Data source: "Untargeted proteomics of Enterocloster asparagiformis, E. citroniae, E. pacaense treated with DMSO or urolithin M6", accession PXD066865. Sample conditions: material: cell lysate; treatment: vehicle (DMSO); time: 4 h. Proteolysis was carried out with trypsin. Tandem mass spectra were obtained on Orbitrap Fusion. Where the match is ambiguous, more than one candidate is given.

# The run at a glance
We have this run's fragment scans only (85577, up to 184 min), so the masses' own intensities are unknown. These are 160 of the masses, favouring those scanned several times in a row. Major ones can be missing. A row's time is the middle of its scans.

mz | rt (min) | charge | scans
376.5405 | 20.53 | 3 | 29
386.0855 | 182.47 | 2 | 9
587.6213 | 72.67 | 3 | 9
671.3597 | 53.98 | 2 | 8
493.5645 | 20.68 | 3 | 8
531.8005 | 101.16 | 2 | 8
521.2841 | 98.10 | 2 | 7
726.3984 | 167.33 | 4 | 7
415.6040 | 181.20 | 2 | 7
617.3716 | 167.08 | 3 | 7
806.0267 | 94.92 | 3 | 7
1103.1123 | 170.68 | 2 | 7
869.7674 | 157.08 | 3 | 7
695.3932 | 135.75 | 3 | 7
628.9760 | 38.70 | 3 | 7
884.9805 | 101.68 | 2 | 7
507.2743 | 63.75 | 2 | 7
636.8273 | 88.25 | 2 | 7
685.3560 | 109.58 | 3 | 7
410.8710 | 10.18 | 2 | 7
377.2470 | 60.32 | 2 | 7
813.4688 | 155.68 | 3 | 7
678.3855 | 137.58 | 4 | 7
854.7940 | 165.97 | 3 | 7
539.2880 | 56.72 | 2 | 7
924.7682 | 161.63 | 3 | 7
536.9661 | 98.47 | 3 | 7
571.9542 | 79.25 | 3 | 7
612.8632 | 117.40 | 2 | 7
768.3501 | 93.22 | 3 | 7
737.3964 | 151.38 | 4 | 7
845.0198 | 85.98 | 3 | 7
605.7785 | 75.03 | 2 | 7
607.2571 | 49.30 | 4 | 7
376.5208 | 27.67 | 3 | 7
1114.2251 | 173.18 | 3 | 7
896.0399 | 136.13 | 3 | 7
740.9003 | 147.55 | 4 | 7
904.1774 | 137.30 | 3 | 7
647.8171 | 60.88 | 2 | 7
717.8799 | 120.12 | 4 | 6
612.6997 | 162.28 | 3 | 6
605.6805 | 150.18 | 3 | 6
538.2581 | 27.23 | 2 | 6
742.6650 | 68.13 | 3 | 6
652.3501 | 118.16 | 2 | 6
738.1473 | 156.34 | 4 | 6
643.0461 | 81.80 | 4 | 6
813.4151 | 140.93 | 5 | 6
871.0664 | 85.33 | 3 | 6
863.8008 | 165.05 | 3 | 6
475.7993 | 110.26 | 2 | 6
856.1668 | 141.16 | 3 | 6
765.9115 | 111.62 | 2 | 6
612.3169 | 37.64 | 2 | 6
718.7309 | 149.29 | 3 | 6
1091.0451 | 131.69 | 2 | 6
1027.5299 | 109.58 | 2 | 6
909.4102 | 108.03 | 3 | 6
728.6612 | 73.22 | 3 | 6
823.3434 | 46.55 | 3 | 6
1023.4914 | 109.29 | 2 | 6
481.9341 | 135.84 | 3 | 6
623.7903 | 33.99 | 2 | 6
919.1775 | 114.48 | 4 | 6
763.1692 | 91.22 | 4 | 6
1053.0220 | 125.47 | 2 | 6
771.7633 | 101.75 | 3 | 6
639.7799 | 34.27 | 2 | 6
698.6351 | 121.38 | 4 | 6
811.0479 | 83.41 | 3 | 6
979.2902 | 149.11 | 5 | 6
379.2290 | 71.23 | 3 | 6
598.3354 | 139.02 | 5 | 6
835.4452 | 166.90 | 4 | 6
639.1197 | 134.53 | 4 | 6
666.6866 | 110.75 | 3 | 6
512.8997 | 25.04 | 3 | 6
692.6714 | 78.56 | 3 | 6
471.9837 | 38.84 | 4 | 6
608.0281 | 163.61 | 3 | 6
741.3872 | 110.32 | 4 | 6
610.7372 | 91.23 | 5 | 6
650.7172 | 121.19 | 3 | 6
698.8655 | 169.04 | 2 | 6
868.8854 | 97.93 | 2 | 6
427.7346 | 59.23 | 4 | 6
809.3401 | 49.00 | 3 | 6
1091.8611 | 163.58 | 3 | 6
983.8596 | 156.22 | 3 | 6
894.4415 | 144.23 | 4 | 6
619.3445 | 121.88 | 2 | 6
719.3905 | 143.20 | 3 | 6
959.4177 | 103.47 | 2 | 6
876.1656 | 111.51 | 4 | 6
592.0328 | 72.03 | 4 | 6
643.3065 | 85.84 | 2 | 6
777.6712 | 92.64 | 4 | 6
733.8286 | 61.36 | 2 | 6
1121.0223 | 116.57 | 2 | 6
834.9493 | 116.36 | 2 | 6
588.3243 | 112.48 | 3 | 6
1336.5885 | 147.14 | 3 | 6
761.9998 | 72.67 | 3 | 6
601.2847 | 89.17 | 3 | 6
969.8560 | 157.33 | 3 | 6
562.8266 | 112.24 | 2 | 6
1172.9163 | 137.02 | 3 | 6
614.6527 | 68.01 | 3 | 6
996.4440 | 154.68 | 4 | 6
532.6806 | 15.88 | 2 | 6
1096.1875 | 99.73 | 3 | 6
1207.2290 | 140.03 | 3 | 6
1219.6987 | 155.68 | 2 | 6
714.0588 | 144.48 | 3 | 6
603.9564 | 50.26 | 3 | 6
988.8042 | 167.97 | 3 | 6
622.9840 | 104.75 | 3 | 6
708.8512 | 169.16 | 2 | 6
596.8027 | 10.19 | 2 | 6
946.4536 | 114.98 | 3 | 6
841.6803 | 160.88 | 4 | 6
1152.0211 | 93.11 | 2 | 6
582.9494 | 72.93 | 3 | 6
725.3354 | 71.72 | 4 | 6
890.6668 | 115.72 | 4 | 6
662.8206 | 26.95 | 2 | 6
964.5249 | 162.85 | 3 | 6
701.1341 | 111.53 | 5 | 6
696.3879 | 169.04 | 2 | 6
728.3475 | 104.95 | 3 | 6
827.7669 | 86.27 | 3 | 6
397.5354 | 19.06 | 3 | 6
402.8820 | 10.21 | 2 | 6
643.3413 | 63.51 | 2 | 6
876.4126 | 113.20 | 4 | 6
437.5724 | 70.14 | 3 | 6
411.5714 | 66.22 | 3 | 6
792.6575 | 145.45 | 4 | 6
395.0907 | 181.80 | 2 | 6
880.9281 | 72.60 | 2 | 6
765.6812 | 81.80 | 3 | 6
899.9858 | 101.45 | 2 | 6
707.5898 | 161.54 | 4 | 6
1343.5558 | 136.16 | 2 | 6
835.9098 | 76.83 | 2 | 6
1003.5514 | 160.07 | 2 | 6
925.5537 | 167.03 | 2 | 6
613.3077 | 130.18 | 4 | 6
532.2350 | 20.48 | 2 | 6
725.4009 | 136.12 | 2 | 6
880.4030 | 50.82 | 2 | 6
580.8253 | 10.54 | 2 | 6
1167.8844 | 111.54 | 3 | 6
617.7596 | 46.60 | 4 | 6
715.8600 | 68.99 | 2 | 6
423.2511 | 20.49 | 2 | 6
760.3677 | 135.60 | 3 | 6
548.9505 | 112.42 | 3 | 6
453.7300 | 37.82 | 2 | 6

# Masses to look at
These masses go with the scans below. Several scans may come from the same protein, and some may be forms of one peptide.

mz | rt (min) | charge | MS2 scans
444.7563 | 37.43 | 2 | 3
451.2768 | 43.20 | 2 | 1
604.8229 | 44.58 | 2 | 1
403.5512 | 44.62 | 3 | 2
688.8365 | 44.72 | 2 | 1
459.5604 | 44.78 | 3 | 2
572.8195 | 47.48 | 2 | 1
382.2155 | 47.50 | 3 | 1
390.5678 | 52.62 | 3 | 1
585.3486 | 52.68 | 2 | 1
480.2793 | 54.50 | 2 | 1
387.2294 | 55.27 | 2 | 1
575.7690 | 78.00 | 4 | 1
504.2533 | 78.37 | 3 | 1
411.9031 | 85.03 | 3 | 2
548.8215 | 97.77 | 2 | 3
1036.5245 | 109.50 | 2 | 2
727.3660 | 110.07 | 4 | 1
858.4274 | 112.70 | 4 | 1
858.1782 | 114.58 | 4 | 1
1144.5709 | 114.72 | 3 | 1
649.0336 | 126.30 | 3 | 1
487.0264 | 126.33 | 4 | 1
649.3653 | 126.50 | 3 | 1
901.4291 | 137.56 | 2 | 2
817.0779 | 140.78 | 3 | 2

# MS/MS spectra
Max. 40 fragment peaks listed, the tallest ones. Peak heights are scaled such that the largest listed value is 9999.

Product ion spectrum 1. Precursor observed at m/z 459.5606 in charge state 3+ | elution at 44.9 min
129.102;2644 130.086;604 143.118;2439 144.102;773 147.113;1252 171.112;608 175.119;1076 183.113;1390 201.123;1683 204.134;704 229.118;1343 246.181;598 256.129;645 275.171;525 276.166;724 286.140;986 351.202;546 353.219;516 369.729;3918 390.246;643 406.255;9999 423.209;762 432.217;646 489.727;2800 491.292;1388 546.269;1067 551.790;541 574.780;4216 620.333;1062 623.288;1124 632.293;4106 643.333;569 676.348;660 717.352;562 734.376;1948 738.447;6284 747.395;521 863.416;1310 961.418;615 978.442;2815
Putative IDs:
#1 IDGLDENETSKR, 50%
#2 LDGLDENETSKR, 50%
What each peak is (top candidate): 175.119 -> y1, 390.246 -> y3, 491.292 -> y4, 620.333 -> y5, 734.376 -> y6, 863.416 -> y7, 432.217 -> y7^2, 978.442 -> y8, 489.727 -> y8^2, 546.269 -> y9^2, 574.780 -> y10^2, 632.293 -> y11^2, 229.118 -> b2, 286.140 -> b3, 717.352 -> y6-NH3, 423.209 -> y7-H2O^2, 961.418 -> y8-NH3, 623.288 -> y11-H2O^2, 201.123 -> a2, 143.118 -> internal GL-CO, 171.112 -> internal GL

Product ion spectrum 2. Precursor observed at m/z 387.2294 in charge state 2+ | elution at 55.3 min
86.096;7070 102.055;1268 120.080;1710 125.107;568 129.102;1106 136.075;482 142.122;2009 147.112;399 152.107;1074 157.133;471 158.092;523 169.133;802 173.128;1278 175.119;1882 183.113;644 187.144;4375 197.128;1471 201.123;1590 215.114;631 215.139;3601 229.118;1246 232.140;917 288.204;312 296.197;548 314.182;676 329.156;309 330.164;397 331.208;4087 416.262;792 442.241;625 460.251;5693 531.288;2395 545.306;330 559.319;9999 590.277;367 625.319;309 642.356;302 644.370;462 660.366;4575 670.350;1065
Putative IDs:
#1 LTVEVGR, 98%
What each peak is: 175.119 -> y1, 232.140 -> y2, 331.208 -> y3, 460.251 -> y4, 559.319 -> y5, 660.366 -> y6, 215.139 -> b2, 158.092 -> y1-NH3, 215.114 -> y2-NH3, 314.182 -> y3-NH3, 442.241 -> y4-H2O, 642.356 -> y6-H2O, 197.128 -> b2-H2O, 296.197 -> b3-H2O, 187.144 -> a2, 173.128 -> internal TV-CO, 183.113 -> internal TV-H2O, 201.123 -> internal TV, 229.118 -> internal VE, 330.164 -> internal TVE, 86.096 -> imm L/I, 102.055 -> imm E

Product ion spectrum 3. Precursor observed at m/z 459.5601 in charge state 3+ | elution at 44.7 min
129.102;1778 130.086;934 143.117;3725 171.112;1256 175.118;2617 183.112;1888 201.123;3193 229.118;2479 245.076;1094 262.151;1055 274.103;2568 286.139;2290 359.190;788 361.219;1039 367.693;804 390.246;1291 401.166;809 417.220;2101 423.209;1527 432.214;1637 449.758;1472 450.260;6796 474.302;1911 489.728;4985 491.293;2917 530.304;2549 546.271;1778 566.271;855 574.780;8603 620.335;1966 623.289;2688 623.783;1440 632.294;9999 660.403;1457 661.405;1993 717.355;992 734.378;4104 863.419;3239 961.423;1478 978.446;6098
Putative IDs:
#1 IDGLDENETSKR, 50%
#2 LDGLDENETSKR, 50%
What each peak is (top candidate): 175.118 -> y1, 390.246 -> y3, 491.293 -> y4, 620.335 -> y5, 734.378 -> y6, 367.693 -> y6^2, 863.419 -> y7, 432.214 -> y7^2, 978.446 -> y8, 489.728 -> y8^2, 546.271 -> y9^2, 574.780 -> y10^2, 632.294 -> y11^2, 229.118 -> b2, 286.139 -> b3, 717.355 -> y6-NH3, 423.209 -> y7-H2O^2, 961.423 -> y8-NH3, 566.271 -> y10-NH3^2, 623.289 -> y11-H2O^2, 623.783 -> y11-NH3^2, 201.123 -> a2, 143.117 -> internal GL-CO, 171.112 -> internal GL, 245.076 -> internal DE, 401.166 -> internal DGLD

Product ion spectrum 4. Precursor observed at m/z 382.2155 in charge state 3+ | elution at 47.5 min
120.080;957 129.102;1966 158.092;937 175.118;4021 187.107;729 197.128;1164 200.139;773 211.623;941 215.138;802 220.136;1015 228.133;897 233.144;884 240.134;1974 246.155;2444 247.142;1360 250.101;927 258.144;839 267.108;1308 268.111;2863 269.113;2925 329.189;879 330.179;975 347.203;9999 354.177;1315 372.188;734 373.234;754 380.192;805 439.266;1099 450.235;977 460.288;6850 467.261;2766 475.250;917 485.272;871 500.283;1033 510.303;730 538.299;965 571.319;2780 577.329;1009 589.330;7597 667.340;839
Putative IDs:
#1 EKNIAEITAR, 99%
What each peak is: 175.118 -> y1, 246.155 -> y2, 347.203 -> y3, 460.288 -> y4, 589.330 -> y5, 258.144 -> b2, 372.188 -> b3, 485.272 -> b4, 158.092 -> y1-NH3, 329.189 -> y3-H2O, 330.179 -> y3-NH3, 571.319 -> y5-H2O, 240.134 -> b2-H2O, 354.177 -> b3-H2O, 467.261 -> b4-H2O, 538.299 -> b5-H2O, 667.340 -> b6-H2O, 197.128 -> internal IT-H2O, 200.139 -> internal NI-CO, 215.138 -> internal IT, 228.133 -> internal NI

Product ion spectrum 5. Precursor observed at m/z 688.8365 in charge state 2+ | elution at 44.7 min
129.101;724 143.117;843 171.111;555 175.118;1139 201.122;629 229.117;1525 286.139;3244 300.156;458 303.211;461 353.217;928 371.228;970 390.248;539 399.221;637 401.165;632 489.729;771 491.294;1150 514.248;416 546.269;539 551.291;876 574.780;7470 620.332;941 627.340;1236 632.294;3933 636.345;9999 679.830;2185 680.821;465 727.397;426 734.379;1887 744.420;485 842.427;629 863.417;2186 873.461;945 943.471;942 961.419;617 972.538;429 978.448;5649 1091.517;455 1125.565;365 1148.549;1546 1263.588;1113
Putative IDs:
#1 IDGLDENETSKR, 50%
#2 LDGLDENETSKR, 50%
What each peak is (top candidate): 175.118 -> y1, 303.211 -> y2, 390.248 -> y3, 491.294 -> y4, 620.332 -> y5, 734.379 -> y6, 863.417 -> y7, 978.448 -> y8, 489.729 -> y8^2, 1091.517 -> y9, 546.269 -> y9^2, 1148.549 -> y10, 574.780 -> y10^2, 1263.588 -> y11, 632.294 -> y11^2, 229.117 -> b2, 286.139 -> b3, 399.221 -> b4, 514.248 -> b5, 961.419 -> y8-NH3, 201.122 -> a2, 371.228 -> a4, 679.830 -> prec-H2O^2, 143.117 -> internal GL-CO, 171.111 -> internal GL, 401.165 -> internal DGLD

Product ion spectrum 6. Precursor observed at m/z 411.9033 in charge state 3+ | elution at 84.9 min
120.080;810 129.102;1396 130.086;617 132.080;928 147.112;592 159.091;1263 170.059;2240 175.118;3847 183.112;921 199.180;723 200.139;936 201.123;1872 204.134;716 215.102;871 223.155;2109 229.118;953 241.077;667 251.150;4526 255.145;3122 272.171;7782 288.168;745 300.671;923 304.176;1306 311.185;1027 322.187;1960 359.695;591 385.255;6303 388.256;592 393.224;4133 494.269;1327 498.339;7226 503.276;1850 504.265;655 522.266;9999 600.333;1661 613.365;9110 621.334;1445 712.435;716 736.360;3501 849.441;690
Putative IDs:
#1 HLAAEVDLLPR, 99%
What each peak is: 175.118 -> y1, 272.171 -> y2, 385.255 -> y3, 498.339 -> y4, 613.365 -> y5, 712.435 -> y6, 251.150 -> b2, 322.187 -> b3, 393.224 -> b4, 522.266 -> b5, 621.334 -> b6, 736.360 -> b7, 849.441 -> b8, 255.145 -> y2-NH3, 304.176 -> b3-H2O, 223.155 -> a2, 494.269 -> a5, 201.123 -> internal EV-CO, 215.102 -> internal VD, 229.118 -> internal EV

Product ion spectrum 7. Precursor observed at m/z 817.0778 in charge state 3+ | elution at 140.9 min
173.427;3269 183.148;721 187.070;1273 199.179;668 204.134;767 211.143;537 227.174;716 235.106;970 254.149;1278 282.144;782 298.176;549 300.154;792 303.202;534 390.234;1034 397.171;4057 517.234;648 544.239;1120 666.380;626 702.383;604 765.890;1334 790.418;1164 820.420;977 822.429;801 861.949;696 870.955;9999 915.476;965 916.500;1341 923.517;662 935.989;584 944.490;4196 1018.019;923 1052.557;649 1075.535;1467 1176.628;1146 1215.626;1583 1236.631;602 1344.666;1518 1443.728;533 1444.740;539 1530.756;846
Putative IDs:
#1 EGIDFFPLSVEYEEKLYSVGK, 99%
What each peak is: 204.134 -> y2, 303.202 -> y3, 390.234 -> y4, 666.380 -> y6, 923.517 -> y8, 1052.557 -> y9, 1215.626 -> y10, 1344.666 -> y11, 1443.728 -> y12, 1530.756 -> y13, 765.890 -> y13^2, 822.429 -> y14^2, 870.955 -> y15^2, 944.490 -> y16^2, 1018.019 -> y17^2, 1075.535 -> y18^2, 187.070 -> b2, 300.154 -> b3, 861.949 -> y15-H2O^2, 282.144 -> b3-H2O, 397.171 -> b4-H2O, 544.239 -> b5-H2O, 183.148 -> internal PL-CO, 211.143 -> internal PL, 298.176 -> internal PLS, 1444.740 -> y12+i

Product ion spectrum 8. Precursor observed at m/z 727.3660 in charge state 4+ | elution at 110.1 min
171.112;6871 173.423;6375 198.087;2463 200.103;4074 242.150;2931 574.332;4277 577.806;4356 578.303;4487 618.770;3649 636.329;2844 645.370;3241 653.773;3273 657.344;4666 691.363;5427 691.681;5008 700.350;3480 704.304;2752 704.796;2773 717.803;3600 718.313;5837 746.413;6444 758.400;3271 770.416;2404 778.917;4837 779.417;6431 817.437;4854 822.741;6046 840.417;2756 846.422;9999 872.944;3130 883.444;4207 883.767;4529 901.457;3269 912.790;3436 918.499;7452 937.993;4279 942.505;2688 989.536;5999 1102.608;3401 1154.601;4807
Putative IDs:
#1 VAAQAN[+0.9840]GAAFMHYGDTVVLATATASSKPR, 55%
What each peak is: 574.332 -> y5, 645.370 -> y6, 746.413 -> y7, 817.437 -> y8, 918.499 -> y9, 989.536 -> y10, 1102.608 -> y11, 822.741 -> y24^3, 846.422 -> y25^3, 912.790 -> y27^3, 171.112 -> b2, 242.150 -> b3, 901.457 -> y9-NH3, 778.917 -> y16-NH3^2, 200.103 -> internal AQ, 779.417 -> y16-NH3^2+i

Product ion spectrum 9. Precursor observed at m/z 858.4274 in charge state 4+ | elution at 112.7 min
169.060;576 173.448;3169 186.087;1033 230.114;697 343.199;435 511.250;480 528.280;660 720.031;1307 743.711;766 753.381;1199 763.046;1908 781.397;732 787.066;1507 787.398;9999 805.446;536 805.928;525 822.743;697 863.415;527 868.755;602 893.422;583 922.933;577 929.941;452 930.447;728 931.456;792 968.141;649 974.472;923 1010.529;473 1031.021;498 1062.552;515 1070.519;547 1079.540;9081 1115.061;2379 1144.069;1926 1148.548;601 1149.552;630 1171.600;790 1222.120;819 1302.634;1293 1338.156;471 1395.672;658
Putative IDs:
#1 GQTQILNAC[+58.0055]TLAPLSEAQRIDGLDENETSKR isolated at M+1, 65%
#2 GQTQILNAC[+58.0055]TLAPLSEAQRLDGLDENETSKR isolated at M+1, 20%
What each peak is (top candidate): 863.415 -> y7, 1148.548 -> y10, 974.472 -> y17^2, 1031.021 -> y18^2, 1079.540 -> y19^2, 720.031 -> y19^3, 1115.061 -> y20^2, 743.711 -> y20^3, 1171.600 -> y21^2, 781.397 -> y21^3, 1222.120 -> y22^2, 1302.634 -> y23^2, 868.755 -> y23^3, 1338.156 -> y24^2, 930.447 -> y25^3, 968.141 -> y26^3, 186.087 -> b2, 528.280 -> b5, 1070.519 -> y19-H2O^2, 169.060 -> b2-NH3, 511.250 -> b5-NH3, 230.114 -> internal QT, 343.199 -> internal TQI, 1149.552 -> y10+i

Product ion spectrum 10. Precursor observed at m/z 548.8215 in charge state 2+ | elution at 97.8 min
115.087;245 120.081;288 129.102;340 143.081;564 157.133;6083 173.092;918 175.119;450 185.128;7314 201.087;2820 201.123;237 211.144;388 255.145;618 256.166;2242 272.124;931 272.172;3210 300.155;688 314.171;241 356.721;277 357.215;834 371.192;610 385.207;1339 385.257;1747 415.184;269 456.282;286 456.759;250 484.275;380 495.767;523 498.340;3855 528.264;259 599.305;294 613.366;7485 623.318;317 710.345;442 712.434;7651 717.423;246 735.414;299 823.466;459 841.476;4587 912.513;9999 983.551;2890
Compared with scan 6, this peptide measures about 137.06 Da lighter. Recurring here: that scan's y1, y2, y3, y4, y5 and y6. Moved by the same mass: that scan's b3 to 185.128 (b2 here), b4 to 256.166 (b3 here), b5 to 385.207 (b4 here), b6 to 484.275 (b5 here), b7 to 599.305 (b6 here).
Putative IDs:
#1 LAAEVDLLPR, 99%
What each peak is: 175.119 -> y1, 272.172 -> y2, 385.257 -> y3, 498.340 -> y4, 613.366 -> y5, 712.434 -> y6, 356.721 -> y6^2, 841.476 -> y7, 912.513 -> y8, 456.759 -> y8^2, 983.551 -> y9, 185.128 -> b2, 256.166 -> b3, 385.207 -> b4, 484.275 -> b5, 599.305 -> b6, 255.145 -> y2-NH3, 823.466 -> y7-H2O, 157.133 -> a2, 357.215 -> a4, 456.282 -> a5, 115.087 -> internal AA-CO, 143.081 -> internal AA, 173.092 -> internal AE-CO, 201.087 -> internal AE, 211.144 -> internal LP, 272.124 -> internal AAE, 300.155 -> internal AEV, 371.192 -> internal AAEV, 415.184 -> internal AEVD

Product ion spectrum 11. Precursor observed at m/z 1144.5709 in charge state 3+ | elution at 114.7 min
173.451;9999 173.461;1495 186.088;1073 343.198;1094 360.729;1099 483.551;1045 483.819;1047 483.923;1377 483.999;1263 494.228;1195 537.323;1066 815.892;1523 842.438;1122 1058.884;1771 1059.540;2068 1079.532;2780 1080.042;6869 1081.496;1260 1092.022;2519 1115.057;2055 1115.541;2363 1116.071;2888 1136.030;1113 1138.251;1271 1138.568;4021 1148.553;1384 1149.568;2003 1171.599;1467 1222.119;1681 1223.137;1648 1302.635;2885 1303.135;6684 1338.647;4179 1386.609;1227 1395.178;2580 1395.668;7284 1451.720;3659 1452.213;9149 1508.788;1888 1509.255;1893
Putative IDs:
#1 GQTQILNAC[+58.0055]TLAPLSEAQRIDGLDENETSKR isolated at M+2, 65%
#2 GQTQILNAC[+58.0055]TLAPLSEAQRLDGLDENETSKR isolated at M+2, 20%
What each peak is (top candidate): 1148.553 -> y10, 1079.532 -> y19^2, 1115.057 -> y20^2, 1171.599 -> y21^2, 1222.119 -> y22^2, 1302.635 -> y23^2, 1395.178 -> y25^2, 1451.720 -> y26^2, 186.088 -> b2, 1080.042 -> y19^2+i, 1303.135 -> y23^2+i, 1395.668 -> y25^2+i, 1452.213 -> y26^2+i

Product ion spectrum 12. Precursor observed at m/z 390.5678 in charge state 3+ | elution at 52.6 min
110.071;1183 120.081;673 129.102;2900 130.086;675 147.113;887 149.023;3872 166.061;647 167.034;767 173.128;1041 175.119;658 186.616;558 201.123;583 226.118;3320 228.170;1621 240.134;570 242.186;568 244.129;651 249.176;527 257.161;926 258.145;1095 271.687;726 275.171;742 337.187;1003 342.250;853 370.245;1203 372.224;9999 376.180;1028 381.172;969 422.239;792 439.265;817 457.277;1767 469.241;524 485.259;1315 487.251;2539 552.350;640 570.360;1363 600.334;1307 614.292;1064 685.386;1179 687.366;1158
Putative IDs:
#1 IKQISIDPQK, 99%
What each peak is: 147.113 -> y1, 275.171 -> y2, 372.224 -> y3, 186.616 -> y3^2, 487.251 -> y4, 244.129 -> y4^2, 600.334 -> y5, 687.366 -> y6, 242.186 -> b2, 370.245 -> b3, 570.360 -> b5, 129.102 -> y1-H2O, 130.086 -> y1-NH3, 257.161 -> y2-H2O, 258.145 -> y2-NH3, 469.241 -> y4-H2O, 552.350 -> b5-H2O, 439.265 -> b8-H2O^2, 342.250 -> a3, 173.128 -> internal IS-CO, 201.123 -> internal IS, 226.118 -> internal PQ, 457.277 -> internal KQIS

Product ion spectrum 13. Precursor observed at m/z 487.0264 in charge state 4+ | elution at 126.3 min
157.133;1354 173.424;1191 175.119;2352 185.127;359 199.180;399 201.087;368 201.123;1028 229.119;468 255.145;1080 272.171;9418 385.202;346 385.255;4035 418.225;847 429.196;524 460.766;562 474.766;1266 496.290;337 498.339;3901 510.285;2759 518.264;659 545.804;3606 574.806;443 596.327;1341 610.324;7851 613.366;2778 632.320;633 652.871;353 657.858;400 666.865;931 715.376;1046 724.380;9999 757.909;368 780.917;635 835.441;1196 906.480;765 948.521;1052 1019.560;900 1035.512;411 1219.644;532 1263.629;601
Putative IDs:
#1 AIDEIRHLAAEIDLLPR, 99%
What each peak is: 175.119 -> y1, 272.171 -> y2, 385.255 -> y3, 498.339 -> y4, 613.366 -> y5, 185.127 -> b2, 429.196 -> b4, 835.441 -> b7, 418.225 -> b7^2, 948.521 -> b8, 474.766 -> b8^2, 1019.560 -> b9, 510.285 -> b9^2, 545.804 -> b10^2, 1219.644 -> b11, 610.324 -> b11^2, 666.865 -> b12^2, 724.380 -> b13^2, 780.917 -> b14^2, 255.145 -> y2-NH3, 657.858 -> b12-H2O^2, 715.376 -> b13-H2O^2, 157.133 -> a2, 201.087 -> internal AE, 201.123 -> internal ID-CO, 229.119 -> internal ID

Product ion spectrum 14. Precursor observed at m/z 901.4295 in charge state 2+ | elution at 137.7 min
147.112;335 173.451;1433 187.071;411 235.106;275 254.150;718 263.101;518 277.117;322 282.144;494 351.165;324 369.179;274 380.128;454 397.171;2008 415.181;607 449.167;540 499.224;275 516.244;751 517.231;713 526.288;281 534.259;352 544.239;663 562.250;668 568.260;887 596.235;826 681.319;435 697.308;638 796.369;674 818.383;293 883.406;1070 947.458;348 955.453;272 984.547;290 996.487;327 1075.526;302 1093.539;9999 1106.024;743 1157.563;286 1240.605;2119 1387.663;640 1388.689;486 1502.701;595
Compared with scan 7, this peptide measures about 647.37 Da lighter. Recurring here: that scan's b2. Moved by the same mass: that scan's y10 to 568.260 (y4 here), y11 to 697.308 (y5 here), y12 to 796.369 (y6 here), y13 to 883.406 (y7 here).
Putative IDs:
#1 EGIDFFPLSVEYEEK, 99%
What each peak is: 147.112 -> y1, 568.260 -> y4, 697.308 -> y5, 796.369 -> y6, 883.406 -> y7, 996.487 -> y8, 1093.539 -> y9, 1240.605 -> y10, 1387.663 -> y11, 1502.701 -> y12, 187.071 -> b2, 415.181 -> b4, 562.250 -> b5, 1075.526 -> y9-H2O, 282.144 -> b3-H2O, 397.171 -> b4-H2O, 544.239 -> b5-H2O, 235.106 -> internal DF-CO, 263.101 -> internal DF, 526.288 -> internal PLSVE

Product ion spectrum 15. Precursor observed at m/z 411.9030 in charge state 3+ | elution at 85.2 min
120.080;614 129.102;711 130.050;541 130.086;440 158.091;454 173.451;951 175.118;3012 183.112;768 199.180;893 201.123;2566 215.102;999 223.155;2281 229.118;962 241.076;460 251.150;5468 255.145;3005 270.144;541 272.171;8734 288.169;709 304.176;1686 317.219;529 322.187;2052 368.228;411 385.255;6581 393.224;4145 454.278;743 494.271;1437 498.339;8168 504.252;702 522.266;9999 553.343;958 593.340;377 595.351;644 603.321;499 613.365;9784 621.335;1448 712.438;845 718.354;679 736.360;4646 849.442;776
Same precursor as scan 6 and at about the same time. Recurring here: scan 6's b7, b8, y1, y2, y3, y4, y5 and y6.
Putative IDs:
#1 HLAAEVDLLPR, 99%
What each peak is: 175.118 -> y1, 272.171 -> y2, 385.255 -> y3, 498.339 -> y4, 613.365 -> y5, 712.438 -> y6, 251.150 -> b2, 322.187 -> b3, 393.224 -> b4, 522.266 -> b5, 621.335 -> b6, 736.360 -> b7, 849.442 -> b8, 158.091 -> y1-NH3, 255.145 -> y2-NH3, 368.228 -> y3-NH3, 595.351 -> y5-H2O, 304.176 -> b3-H2O, 504.252 -> b5-H2O, 603.321 -> b6-H2O, 718.354 -> b7-H2O, 223.155 -> a2, 494.271 -> a5, 593.340 -> a6, 201.123 -> internal EV-CO, 215.102 -> internal VD, 229.118 -> internal EV

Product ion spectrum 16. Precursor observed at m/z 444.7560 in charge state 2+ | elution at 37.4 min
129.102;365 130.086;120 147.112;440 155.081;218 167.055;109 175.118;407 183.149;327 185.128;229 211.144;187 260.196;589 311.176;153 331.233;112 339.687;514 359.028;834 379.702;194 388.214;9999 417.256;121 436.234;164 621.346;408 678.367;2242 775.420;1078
Putative IDs:
#1 IPGGFNKR, 99%
What each peak is: 175.118 -> y1, 417.256 -> y3, 621.346 -> y5, 311.176 -> y5^2, 678.367 -> y6, 339.687 -> y6^2, 775.420 -> y7, 388.214 -> y7^2, 211.144 -> b2, 379.702 -> y7-NH3^2, 183.149 -> a2, 155.081 -> internal PG

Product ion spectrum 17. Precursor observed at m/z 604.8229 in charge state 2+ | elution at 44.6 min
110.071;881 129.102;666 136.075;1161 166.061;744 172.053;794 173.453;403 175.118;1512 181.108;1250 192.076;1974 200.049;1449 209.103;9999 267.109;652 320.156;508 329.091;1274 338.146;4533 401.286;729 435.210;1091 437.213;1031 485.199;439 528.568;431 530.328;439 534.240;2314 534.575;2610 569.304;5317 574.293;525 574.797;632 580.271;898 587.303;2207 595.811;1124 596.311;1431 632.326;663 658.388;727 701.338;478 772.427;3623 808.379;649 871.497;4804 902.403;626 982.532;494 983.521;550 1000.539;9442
Putative IDs:
#1 AHEVNQEIIR, 99%
What each peak is: 175.118 -> y1, 401.286 -> y3, 530.328 -> y4, 658.388 -> y5, 772.427 -> y6, 871.497 -> y7, 1000.539 -> y8, 569.304 -> y9^2, 209.103 -> b2, 338.146 -> b3, 437.213 -> b4, 982.532 -> y8-H2O, 983.521 -> y8-NH3, 181.108 -> a2, 595.811 -> prec-H2O^2, 596.311 -> prec-NH3^2, 267.109 -> internal HE, 110.071 -> imm H

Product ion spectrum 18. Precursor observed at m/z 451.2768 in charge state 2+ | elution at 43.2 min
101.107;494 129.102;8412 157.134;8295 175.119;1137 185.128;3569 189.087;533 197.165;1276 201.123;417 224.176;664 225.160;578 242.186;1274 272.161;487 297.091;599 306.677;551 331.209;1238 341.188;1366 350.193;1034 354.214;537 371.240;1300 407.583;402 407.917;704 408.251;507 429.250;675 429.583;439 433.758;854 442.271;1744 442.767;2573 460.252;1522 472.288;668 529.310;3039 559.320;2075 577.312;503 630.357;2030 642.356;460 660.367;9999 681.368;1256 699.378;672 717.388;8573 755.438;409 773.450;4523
Against scan 2, the neutral mass is about 128.09 Da heavier. Recurring here: that scan's y1, y3, y4, y5 and y6.
Putative IDs:
#1 KLTVEVGR, 99%
What each peak is: 175.119 -> y1, 331.209 -> y3, 460.252 -> y4, 559.320 -> y5, 660.367 -> y6, 773.450 -> y7, 242.186 -> b2, 642.356 -> y6-H2O, 755.438 -> y7-H2O, 224.176 -> b2-H2O, 225.160 -> b2-NH3, 101.107 -> a1, 442.271 -> prec-H2O^2, 442.767 -> prec-NH3^2

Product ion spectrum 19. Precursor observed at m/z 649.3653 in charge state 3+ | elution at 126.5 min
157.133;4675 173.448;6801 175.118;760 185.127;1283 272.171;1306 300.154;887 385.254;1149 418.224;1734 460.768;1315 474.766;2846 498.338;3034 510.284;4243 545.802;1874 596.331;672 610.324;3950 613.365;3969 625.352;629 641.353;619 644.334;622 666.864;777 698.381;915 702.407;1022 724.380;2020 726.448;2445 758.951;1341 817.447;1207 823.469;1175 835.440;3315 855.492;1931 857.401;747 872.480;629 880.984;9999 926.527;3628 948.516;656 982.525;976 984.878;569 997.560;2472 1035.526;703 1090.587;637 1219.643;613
Putative IDs:
#1 AIDEIRHLAAEIDLLPR isolated at M+1, 99%
What each peak is: 175.118 -> y1, 272.171 -> y2, 385.254 -> y3, 498.338 -> y4, 613.365 -> y5, 726.448 -> y6, 855.492 -> y7, 926.527 -> y8, 997.560 -> y9, 702.407 -> y12^2, 758.951 -> y13^2, 823.469 -> y14^2, 880.984 -> y15^2, 625.352 -> y16^3, 185.127 -> b2, 300.154 -> b3, 698.381 -> b6, 835.440 -> b7, 418.224 -> b7^2, 948.516 -> b8, 474.766 -> b8^2, 510.284 -> b9^2, 1090.587 -> b10, 545.802 -> b10^2, 1219.643 -> b11, 610.324 -> b11^2, 666.864 -> b12^2, 724.380 -> b13^2, 157.133 -> a2

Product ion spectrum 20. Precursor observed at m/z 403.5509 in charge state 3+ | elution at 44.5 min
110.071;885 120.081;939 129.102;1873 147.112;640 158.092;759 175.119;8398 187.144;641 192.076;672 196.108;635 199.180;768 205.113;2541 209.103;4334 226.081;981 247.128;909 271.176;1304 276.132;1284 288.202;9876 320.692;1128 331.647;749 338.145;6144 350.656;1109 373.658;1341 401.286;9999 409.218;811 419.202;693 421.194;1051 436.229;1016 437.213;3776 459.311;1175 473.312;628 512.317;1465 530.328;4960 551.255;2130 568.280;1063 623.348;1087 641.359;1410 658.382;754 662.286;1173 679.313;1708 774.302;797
The same neutral mass as scan 17, at another charge and at about the same time. Recurring here: scan 17's b2, b3, b4, y1, y3, y4 and y5.
Putative IDs:
#1 AHEVNQEIIR, 99%
What each peak is: 175.119 -> y1, 288.202 -> y2, 401.286 -> y3, 530.328 -> y4, 658.382 -> y5, 209.103 -> b2, 338.145 -> b3, 437.213 -> b4, 551.255 -> b5, 276.132 -> b5^2, 679.313 -> b6, 158.092 -> y1-NH3, 271.176 -> y2-NH3, 512.317 -> y4-H2O, 641.359 -> y5-NH3, 320.692 -> y5-H2O^2, 419.202 -> b4-H2O, 662.286 -> b6-NH3, 331.647 -> b6-NH3^2, 409.218 -> a4, 110.071 -> imm H

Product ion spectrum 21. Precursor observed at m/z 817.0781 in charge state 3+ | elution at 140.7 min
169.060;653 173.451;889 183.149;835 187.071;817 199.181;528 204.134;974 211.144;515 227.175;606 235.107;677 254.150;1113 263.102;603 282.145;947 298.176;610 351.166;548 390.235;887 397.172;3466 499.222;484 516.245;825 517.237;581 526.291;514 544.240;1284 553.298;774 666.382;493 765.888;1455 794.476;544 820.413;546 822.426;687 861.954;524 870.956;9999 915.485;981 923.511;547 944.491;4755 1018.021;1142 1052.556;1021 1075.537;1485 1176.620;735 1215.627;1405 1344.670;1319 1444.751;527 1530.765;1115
Same precursor as scan 7 and at about the same time. Shared peaks include that scan's y11, y13, y13^2, y14^2, y15^2, y16^2, y17^2 and y18^2.
Putative IDs:
#1 EGIDFFPLSVEYEEKLYSVGK, 99%
What each peak is: 204.134 -> y2, 390.235 -> y4, 553.298 -> y5, 666.382 -> y6, 794.476 -> y7, 923.511 -> y8, 1052.556 -> y9, 1215.627 -> y10, 1344.670 -> y11, 1530.765 -> y13, 765.888 -> y13^2, 822.426 -> y14^2, 870.956 -> y15^2, 944.491 -> y16^2, 1018.021 -> y17^2, 1075.537 -> y18^2, 187.071 -> b2, 861.954 -> y15-H2O^2, 169.060 -> b2-H2O, 282.145 -> b3-H2O, 397.172 -> b4-H2O, 544.240 -> b5-H2O, 183.149 -> internal PL-CO, 211.144 -> internal PL, 235.107 -> internal DF-CO, 263.102 -> internal DF, 298.176 -> internal PLS

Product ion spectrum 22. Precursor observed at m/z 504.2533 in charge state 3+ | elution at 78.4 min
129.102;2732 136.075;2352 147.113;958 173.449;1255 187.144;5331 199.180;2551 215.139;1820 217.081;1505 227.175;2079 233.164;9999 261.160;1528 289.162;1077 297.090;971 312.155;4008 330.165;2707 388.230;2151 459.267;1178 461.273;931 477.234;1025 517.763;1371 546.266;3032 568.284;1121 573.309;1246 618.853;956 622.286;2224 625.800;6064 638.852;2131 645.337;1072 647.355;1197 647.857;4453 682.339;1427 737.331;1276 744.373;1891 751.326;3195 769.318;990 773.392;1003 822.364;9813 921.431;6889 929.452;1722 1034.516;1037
Putative IDs:
#1 FIDTIVAEC[+58.0055]GKEK, 90%
What each peak is: 147.113 -> y1, 461.273 -> y4, 622.286 -> y5, 751.326 -> y6, 822.364 -> y7, 921.431 -> y8, 1034.516 -> y9, 517.763 -> y9^2, 568.284 -> y10^2, 625.800 -> y11^2, 682.339 -> y12^2, 261.160 -> b2, 477.234 -> b4, 129.102 -> y1-H2O, 233.164 -> a2, 187.144 -> internal TI-CO, 215.139 -> internal TI, 217.081 -> internal DT, 312.155 -> internal IDT-H2O, 330.165 -> internal IDT
Looks chimeric with: IIVVGVGGAGNNAVNR (3+), giving 227.175 -> b2, 289.162 -> y2, 388.230 -> y3, 459.267 -> y4, 573.309 -> y5, 744.373 -> y7, 929.452 -> y10

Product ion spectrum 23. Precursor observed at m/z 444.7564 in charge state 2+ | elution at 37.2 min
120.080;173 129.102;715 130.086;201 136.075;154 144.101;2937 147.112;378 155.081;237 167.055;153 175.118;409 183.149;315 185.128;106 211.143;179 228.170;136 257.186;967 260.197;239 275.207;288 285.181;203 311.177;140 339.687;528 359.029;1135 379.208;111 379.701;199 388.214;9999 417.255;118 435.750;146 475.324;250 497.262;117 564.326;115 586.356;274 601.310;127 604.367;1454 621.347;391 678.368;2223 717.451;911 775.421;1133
The same precursor as scan 16 and at about the same time. Shared peaks include scan 16's y1, y3, y5, y5^2, y6, y6^2, y7 and y7^2.
Putative IDs:
#1 IPGGFNKR, 99%
What each peak is: 175.118 -> y1, 417.255 -> y3, 564.326 -> y4, 621.347 -> y5, 311.177 -> y5^2, 678.368 -> y6, 339.687 -> y6^2, 775.421 -> y7, 388.214 -> y7^2, 211.143 -> b2, 379.701 -> y7-NH3^2, 183.149 -> a2, 435.750 -> prec-H2O^2, 155.081 -> internal PG, 601.310 -> internal PGGFNK, 120.080 -> imm F

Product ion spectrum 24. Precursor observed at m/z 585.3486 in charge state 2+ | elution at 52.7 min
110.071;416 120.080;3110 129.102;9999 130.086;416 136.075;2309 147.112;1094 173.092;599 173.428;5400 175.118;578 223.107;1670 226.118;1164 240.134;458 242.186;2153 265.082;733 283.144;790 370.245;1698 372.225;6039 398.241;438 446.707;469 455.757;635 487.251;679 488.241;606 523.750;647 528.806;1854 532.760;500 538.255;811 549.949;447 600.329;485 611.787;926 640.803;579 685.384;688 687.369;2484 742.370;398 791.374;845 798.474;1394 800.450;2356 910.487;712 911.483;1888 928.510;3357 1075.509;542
Same neutral mass as scan 12, at another charge and at about the same time. The peaks in common include scan 12's b2, b3, y1, y3, y4, y5 and y6.
Putative IDs:
#1 IKQISIDPQK, 99%
What each peak is: 147.112 -> y1, 372.225 -> y3, 487.251 -> y4, 600.329 -> y5, 687.369 -> y6, 800.450 -> y7, 928.510 -> y8, 528.806 -> y9^2, 242.186 -> b2, 370.245 -> b3, 798.474 -> b7, 129.102 -> y1-H2O, 130.086 -> y1-NH3, 911.483 -> y8-NH3, 455.757 -> y8-H2O^2, 226.118 -> internal PQ

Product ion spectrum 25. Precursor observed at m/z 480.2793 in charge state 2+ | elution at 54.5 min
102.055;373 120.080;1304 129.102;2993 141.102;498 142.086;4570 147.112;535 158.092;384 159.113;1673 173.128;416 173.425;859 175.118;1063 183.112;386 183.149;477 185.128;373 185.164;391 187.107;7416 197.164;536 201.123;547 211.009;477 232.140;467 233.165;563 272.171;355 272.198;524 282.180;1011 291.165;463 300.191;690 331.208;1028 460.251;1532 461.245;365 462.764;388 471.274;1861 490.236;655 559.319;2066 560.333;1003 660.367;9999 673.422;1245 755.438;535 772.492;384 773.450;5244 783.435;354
Relative to scan 18, this peptide measures about 58.00 Da heavier. Shared peaks include scan 18's y1, y3, y4, y5, y6 and y7. Shifted by that mass: scan 18's b2 to 300.191.
Putative IDs:
#1 K[+58.0055]LTVEVGR, 75%
What each peak is: 175.118 -> y1, 232.140 -> y2, 331.208 -> y3, 460.251 -> y4, 559.319 -> y5, 660.367 -> y6, 773.450 -> y7, 300.191 -> b2, 158.092 -> y1-NH3, 755.438 -> y7-H2O, 282.180 -> b2-H2O, 159.113 -> a1, 272.198 -> a2, 471.274 -> prec-H2O^2, 173.128 -> internal TV-CO, 183.112 -> internal TV-H2O, 201.123 -> internal TV, 102.055 -> imm E

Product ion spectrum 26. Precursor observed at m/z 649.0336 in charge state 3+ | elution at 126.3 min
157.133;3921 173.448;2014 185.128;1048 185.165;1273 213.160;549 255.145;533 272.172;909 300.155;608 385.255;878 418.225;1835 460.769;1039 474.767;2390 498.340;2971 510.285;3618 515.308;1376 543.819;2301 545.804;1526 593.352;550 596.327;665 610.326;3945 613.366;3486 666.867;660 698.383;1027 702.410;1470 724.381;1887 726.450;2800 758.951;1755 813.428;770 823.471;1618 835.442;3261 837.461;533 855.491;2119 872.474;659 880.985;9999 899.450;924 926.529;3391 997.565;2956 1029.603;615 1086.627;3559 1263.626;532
The same neutral mass as scan 13, at another charge and at about the same time. The peaks in common include scan 13's b10^2, b11^2, b12^2, b13^2, y2, y3, y4 and y5.
Putative IDs:
#1 AIDEIRHLAAEIDLLPR, 99%
What each peak is: 272.172 -> y2, 385.255 -> y3, 498.340 -> y4, 613.366 -> y5, 726.450 -> y6, 855.491 -> y7, 926.529 -> y8, 997.565 -> y9, 702.410 -> y12^2, 758.951 -> y13^2, 823.471 -> y14^2, 880.985 -> y15^2, 185.128 -> b2, 300.155 -> b3, 698.383 -> b6, 835.442 -> b7, 418.225 -> b7^2, 474.767 -> b8^2, 510.285 -> b9^2, 545.804 -> b10^2, 610.326 -> b11^2, 666.867 -> b12^2, 724.381 -> b13^2, 837.461 -> b15^2, 255.145 -> y2-NH3, 872.474 -> y15-NH3^2, 157.133 -> a2

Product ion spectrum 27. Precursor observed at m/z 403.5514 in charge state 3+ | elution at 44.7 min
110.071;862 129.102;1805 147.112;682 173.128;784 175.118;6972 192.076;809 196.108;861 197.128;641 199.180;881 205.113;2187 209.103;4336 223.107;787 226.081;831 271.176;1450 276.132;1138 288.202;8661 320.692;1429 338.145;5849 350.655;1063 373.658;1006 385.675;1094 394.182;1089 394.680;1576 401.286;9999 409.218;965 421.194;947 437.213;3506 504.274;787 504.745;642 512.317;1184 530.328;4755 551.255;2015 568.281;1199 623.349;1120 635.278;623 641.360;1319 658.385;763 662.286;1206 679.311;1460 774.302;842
The same neutral mass as scan 17, at another charge and at about the same time. Shared peaks include scan 17's b2, b3, b4, y1, y3, y4 and y5.
Putative IDs:
#1 AHEVNQEIIR, 99%
What each peak is: 175.118 -> y1, 288.202 -> y2, 401.286 -> y3, 530.328 -> y4, 658.385 -> y5, 209.103 -> b2, 338.145 -> b3, 437.213 -> b4, 551.255 -> b5, 276.132 -> b5^2, 679.311 -> b6, 271.176 -> y2-NH3, 512.317 -> y4-H2O, 641.360 -> y5-NH3, 320.692 -> y5-H2O^2, 662.286 -> b6-NH3, 409.218 -> a4, 110.071 -> imm H

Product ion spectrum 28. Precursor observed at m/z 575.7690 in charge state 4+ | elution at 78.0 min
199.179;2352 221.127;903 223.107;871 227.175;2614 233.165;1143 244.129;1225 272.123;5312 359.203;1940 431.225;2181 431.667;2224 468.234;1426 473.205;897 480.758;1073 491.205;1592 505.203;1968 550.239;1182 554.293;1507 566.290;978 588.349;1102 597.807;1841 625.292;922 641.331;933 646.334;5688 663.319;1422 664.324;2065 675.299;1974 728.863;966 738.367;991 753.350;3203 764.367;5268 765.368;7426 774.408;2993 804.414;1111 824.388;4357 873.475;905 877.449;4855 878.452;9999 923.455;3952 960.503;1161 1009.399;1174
Putative IDs:
#1 YM[+15.9949]HHYNFPSFSVGETKPSR, 99%
What each peak is: 359.203 -> y3, 588.349 -> y5, 774.408 -> y7, 873.475 -> y8, 960.503 -> y9, 480.758 -> y9^2, 554.293 -> y10^2, 597.807 -> y11^2, 646.334 -> y12^2, 431.225 -> y12^3, 431.667 -> b6^2, 1009.399 -> b7, 505.203 -> b7^2, 244.129 -> internal SVG

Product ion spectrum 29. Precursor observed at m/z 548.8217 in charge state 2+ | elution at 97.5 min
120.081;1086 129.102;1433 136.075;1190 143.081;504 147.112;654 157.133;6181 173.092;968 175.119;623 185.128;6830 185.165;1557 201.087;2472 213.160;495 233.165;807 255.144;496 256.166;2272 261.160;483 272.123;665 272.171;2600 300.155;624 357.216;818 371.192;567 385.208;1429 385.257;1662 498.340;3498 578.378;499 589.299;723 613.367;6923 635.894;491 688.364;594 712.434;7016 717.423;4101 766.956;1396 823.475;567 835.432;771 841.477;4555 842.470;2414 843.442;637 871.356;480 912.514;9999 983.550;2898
The same precursor as scan 10 and at about the same time. The peaks in common include that scan's y2, y3, y4, y5, y6, y7, y8 and y9.
Putative IDs:
#1 LAAEVDLLPR, 99%
What each peak is: 175.119 -> y1, 272.171 -> y2, 385.257 -> y3, 498.340 -> y4, 613.367 -> y5, 712.434 -> y6, 841.477 -> y7, 912.514 -> y8, 983.550 -> y9, 185.128 -> b2, 256.166 -> b3, 385.208 -> b4, 255.144 -> y2-NH3, 157.133 -> a2, 357.216 -> a4, 143.081 -> internal AA, 173.092 -> internal AE-CO, 201.087 -> internal AE, 272.123 -> internal AAE, 300.155 -> internal AEV, 371.192 -> internal AAEV

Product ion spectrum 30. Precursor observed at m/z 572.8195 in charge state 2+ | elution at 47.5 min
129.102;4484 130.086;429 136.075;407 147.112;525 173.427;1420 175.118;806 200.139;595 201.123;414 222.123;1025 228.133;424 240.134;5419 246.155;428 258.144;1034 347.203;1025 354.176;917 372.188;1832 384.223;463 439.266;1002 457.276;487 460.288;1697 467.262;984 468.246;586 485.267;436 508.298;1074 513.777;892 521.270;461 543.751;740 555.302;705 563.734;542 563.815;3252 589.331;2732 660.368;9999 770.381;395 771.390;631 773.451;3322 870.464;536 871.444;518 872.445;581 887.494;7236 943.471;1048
Same neutral mass as scan 4, in a different charge state and at about the same time. Shared peaks include that scan's b2, b3, b4, y1, y2, y3, y4 and y5.
Putative IDs:
#1 EKNIAEITAR, 99%
What each peak is: 175.118 -> y1, 246.155 -> y2, 347.203 -> y3, 460.288 -> y4, 589.331 -> y5, 660.368 -> y6, 773.451 -> y7, 887.494 -> y8, 508.298 -> y9^2, 258.144 -> b2, 372.188 -> b3, 485.267 -> b4, 870.464 -> y8-NH3, 240.134 -> b2-H2O, 354.176 -> b3-H2O, 467.262 -> b4-H2O, 468.246 -> b4-NH3, 457.276 -> a4, 563.815 -> prec-H2O^2, 200.139 -> internal NI-CO, 228.133 -> internal NI

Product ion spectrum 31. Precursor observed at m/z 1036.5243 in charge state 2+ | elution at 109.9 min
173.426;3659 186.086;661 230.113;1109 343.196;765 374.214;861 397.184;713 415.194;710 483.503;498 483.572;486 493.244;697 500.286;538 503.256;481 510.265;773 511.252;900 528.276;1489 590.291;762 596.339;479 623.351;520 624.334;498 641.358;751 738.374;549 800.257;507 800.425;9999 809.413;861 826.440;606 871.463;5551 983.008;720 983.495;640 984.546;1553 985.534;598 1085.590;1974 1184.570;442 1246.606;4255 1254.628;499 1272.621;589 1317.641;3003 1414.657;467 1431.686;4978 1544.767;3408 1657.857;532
Putative IDs:
#1 GQTQILNAC[+58.0055]TLAPLSEAQR, 90%
What each peak is: 374.214 -> y3, 503.256 -> y4, 590.291 -> y5, 800.425 -> y7, 871.463 -> y8, 984.546 -> y9, 1085.590 -> y10, 1246.606 -> y11, 1317.641 -> y12, 1431.686 -> y13, 1544.767 -> y14, 1657.857 -> y15, 186.086 -> b2, 415.194 -> b4, 528.276 -> b5, 641.358 -> b6, 826.440 -> b8, 1272.621 -> b12, 1414.657 -> y13-NH3, 397.184 -> b4-H2O, 510.265 -> b5-H2O, 511.252 -> b5-NH3, 623.351 -> b6-H2O, 624.334 -> b6-NH3, 738.374 -> b7-NH3, 809.413 -> b8-NH3, 1184.570 -> b11-NH3, 230.113 -> internal QT, 343.196 -> internal TQI

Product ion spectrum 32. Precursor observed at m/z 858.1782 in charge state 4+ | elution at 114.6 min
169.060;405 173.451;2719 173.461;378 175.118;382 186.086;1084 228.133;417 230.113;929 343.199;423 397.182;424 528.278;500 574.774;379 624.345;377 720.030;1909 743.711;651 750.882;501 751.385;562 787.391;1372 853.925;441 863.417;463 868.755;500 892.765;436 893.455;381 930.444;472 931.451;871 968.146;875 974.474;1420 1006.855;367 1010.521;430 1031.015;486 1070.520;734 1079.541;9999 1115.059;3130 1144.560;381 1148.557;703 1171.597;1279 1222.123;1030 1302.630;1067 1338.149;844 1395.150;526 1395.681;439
Putative IDs:
#1 GQTQILNAC[+58.0055]TLAPLSEAQRLDGLDENETSKR, 45%
#2 GQTQILNAC[+58.0055]TLAPLSEAQRIDGLDENETSKR, 45%
What each peak is (top candidate): 175.118 -> y1, 863.417 -> y7, 1148.557 -> y10, 574.774 -> y10^2, 974.474 -> y17^2, 1031.015 -> y18^2, 1079.541 -> y19^2, 720.030 -> y19^3, 1115.059 -> y20^2, 743.711 -> y20^3, 1171.597 -> y21^2, 1222.123 -> y22^2, 1302.630 -> y23^2, 868.755 -> y23^3, 1338.149 -> y24^2, 930.444 -> y25^3, 968.146 -> y26^3, 186.086 -> b2, 528.278 -> b5, 1070.520 -> y19-H2O^2, 169.060 -> b2-NH3, 397.182 -> b4-H2O, 853.925 -> prec-NH3^4, 228.133 -> internal LN, 230.113 -> internal QT, 343.199 -> internal TQI

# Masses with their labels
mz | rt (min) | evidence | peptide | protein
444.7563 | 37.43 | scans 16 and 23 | IPGGFNKR | pnp
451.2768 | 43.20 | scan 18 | KLTVEVGR | a variant or close relative of pnp
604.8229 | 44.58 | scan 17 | AHEVNQEIIR | pnp
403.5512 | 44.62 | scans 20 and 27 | AHEVNQEIIR | pnp
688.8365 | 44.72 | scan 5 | IDGLDENETSKR (I or L uncertain) | pnp
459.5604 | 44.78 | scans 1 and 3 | IDGLDENETSKR (I or L uncertain) | pnp
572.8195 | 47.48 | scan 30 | EKNIAEITAR | pnp
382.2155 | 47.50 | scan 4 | EKNIAEITAR | pnp
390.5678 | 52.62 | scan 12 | IKQISIDPQK | a variant or close relative of pnp
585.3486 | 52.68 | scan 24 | IKQISIDPQK | a variant or close relative of pnp
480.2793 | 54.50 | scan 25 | K[+58.0055]LTVEVGR (uncertain) | a variant or close relative of pnp, if the peptide is right
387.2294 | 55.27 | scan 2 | LTVEVGR | a variant or close relative of pnp
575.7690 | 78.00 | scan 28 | YM[+15.9949]HHYNFPSFSVGETKPSR | pnp
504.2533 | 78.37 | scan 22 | FIDTIVAEC[+58.0055]GKEK | pnp
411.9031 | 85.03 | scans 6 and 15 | HLAAEVDLLPR | a variant or close relative of pnp
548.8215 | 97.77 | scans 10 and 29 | LAAEVDLLPR | a variant or close relative of pnp
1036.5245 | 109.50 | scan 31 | GQTQILNAC[+58.0055]TLAPLSEAQR | pnp
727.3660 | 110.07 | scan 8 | VAAQAN[+0.9840]GAAFMHYGDTVVLATATASSKPR (uncertain) | pnp, if the peptide is right
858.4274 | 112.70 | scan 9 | GQTQILNAC[+58.0055]TLAPLSEAQRIDGLDENETSKR isolated at M+1 (I or L uncertain) | pnp
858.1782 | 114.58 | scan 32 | GQTQILNAC[+58.0055]TLAPLSEAQRLDGLDENETSKR (I or L uncertain) | pnp
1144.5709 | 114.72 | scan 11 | GQTQILNAC[+58.0055]TLAPLSEAQRIDGLDENETSKR isolated at M+2 (I or L uncertain) | pnp
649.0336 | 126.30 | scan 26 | AIDEIRHLAAEIDLLPR | pnp
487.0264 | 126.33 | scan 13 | AIDEIRHLAAEIDLLPR | pnp
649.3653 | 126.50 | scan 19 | AIDEIRHLAAEIDLLPR isolated at M+1 | pnp
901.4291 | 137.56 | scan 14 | EGIDFFPLSVEYEEK | pnp
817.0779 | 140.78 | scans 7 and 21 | EGIDFFPLSVEYEEKLYSVGK | pnp

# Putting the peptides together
- Scans 1, 2, 3, 4, 5, 6, 7, 9, 10, 11, 12, 13, 14, 15, 16, 17, 18, 19, 20, 21, 22, 23, 24, 26, 27, 28, 29, 30, 31 and 32: 17 peptides of Polyribonucleotide nucleotidyltransferase (pnp, A0ABV1DCD6, Enterocloster hominis) or of its close relatives. Scans 8 and 25 may belong here too.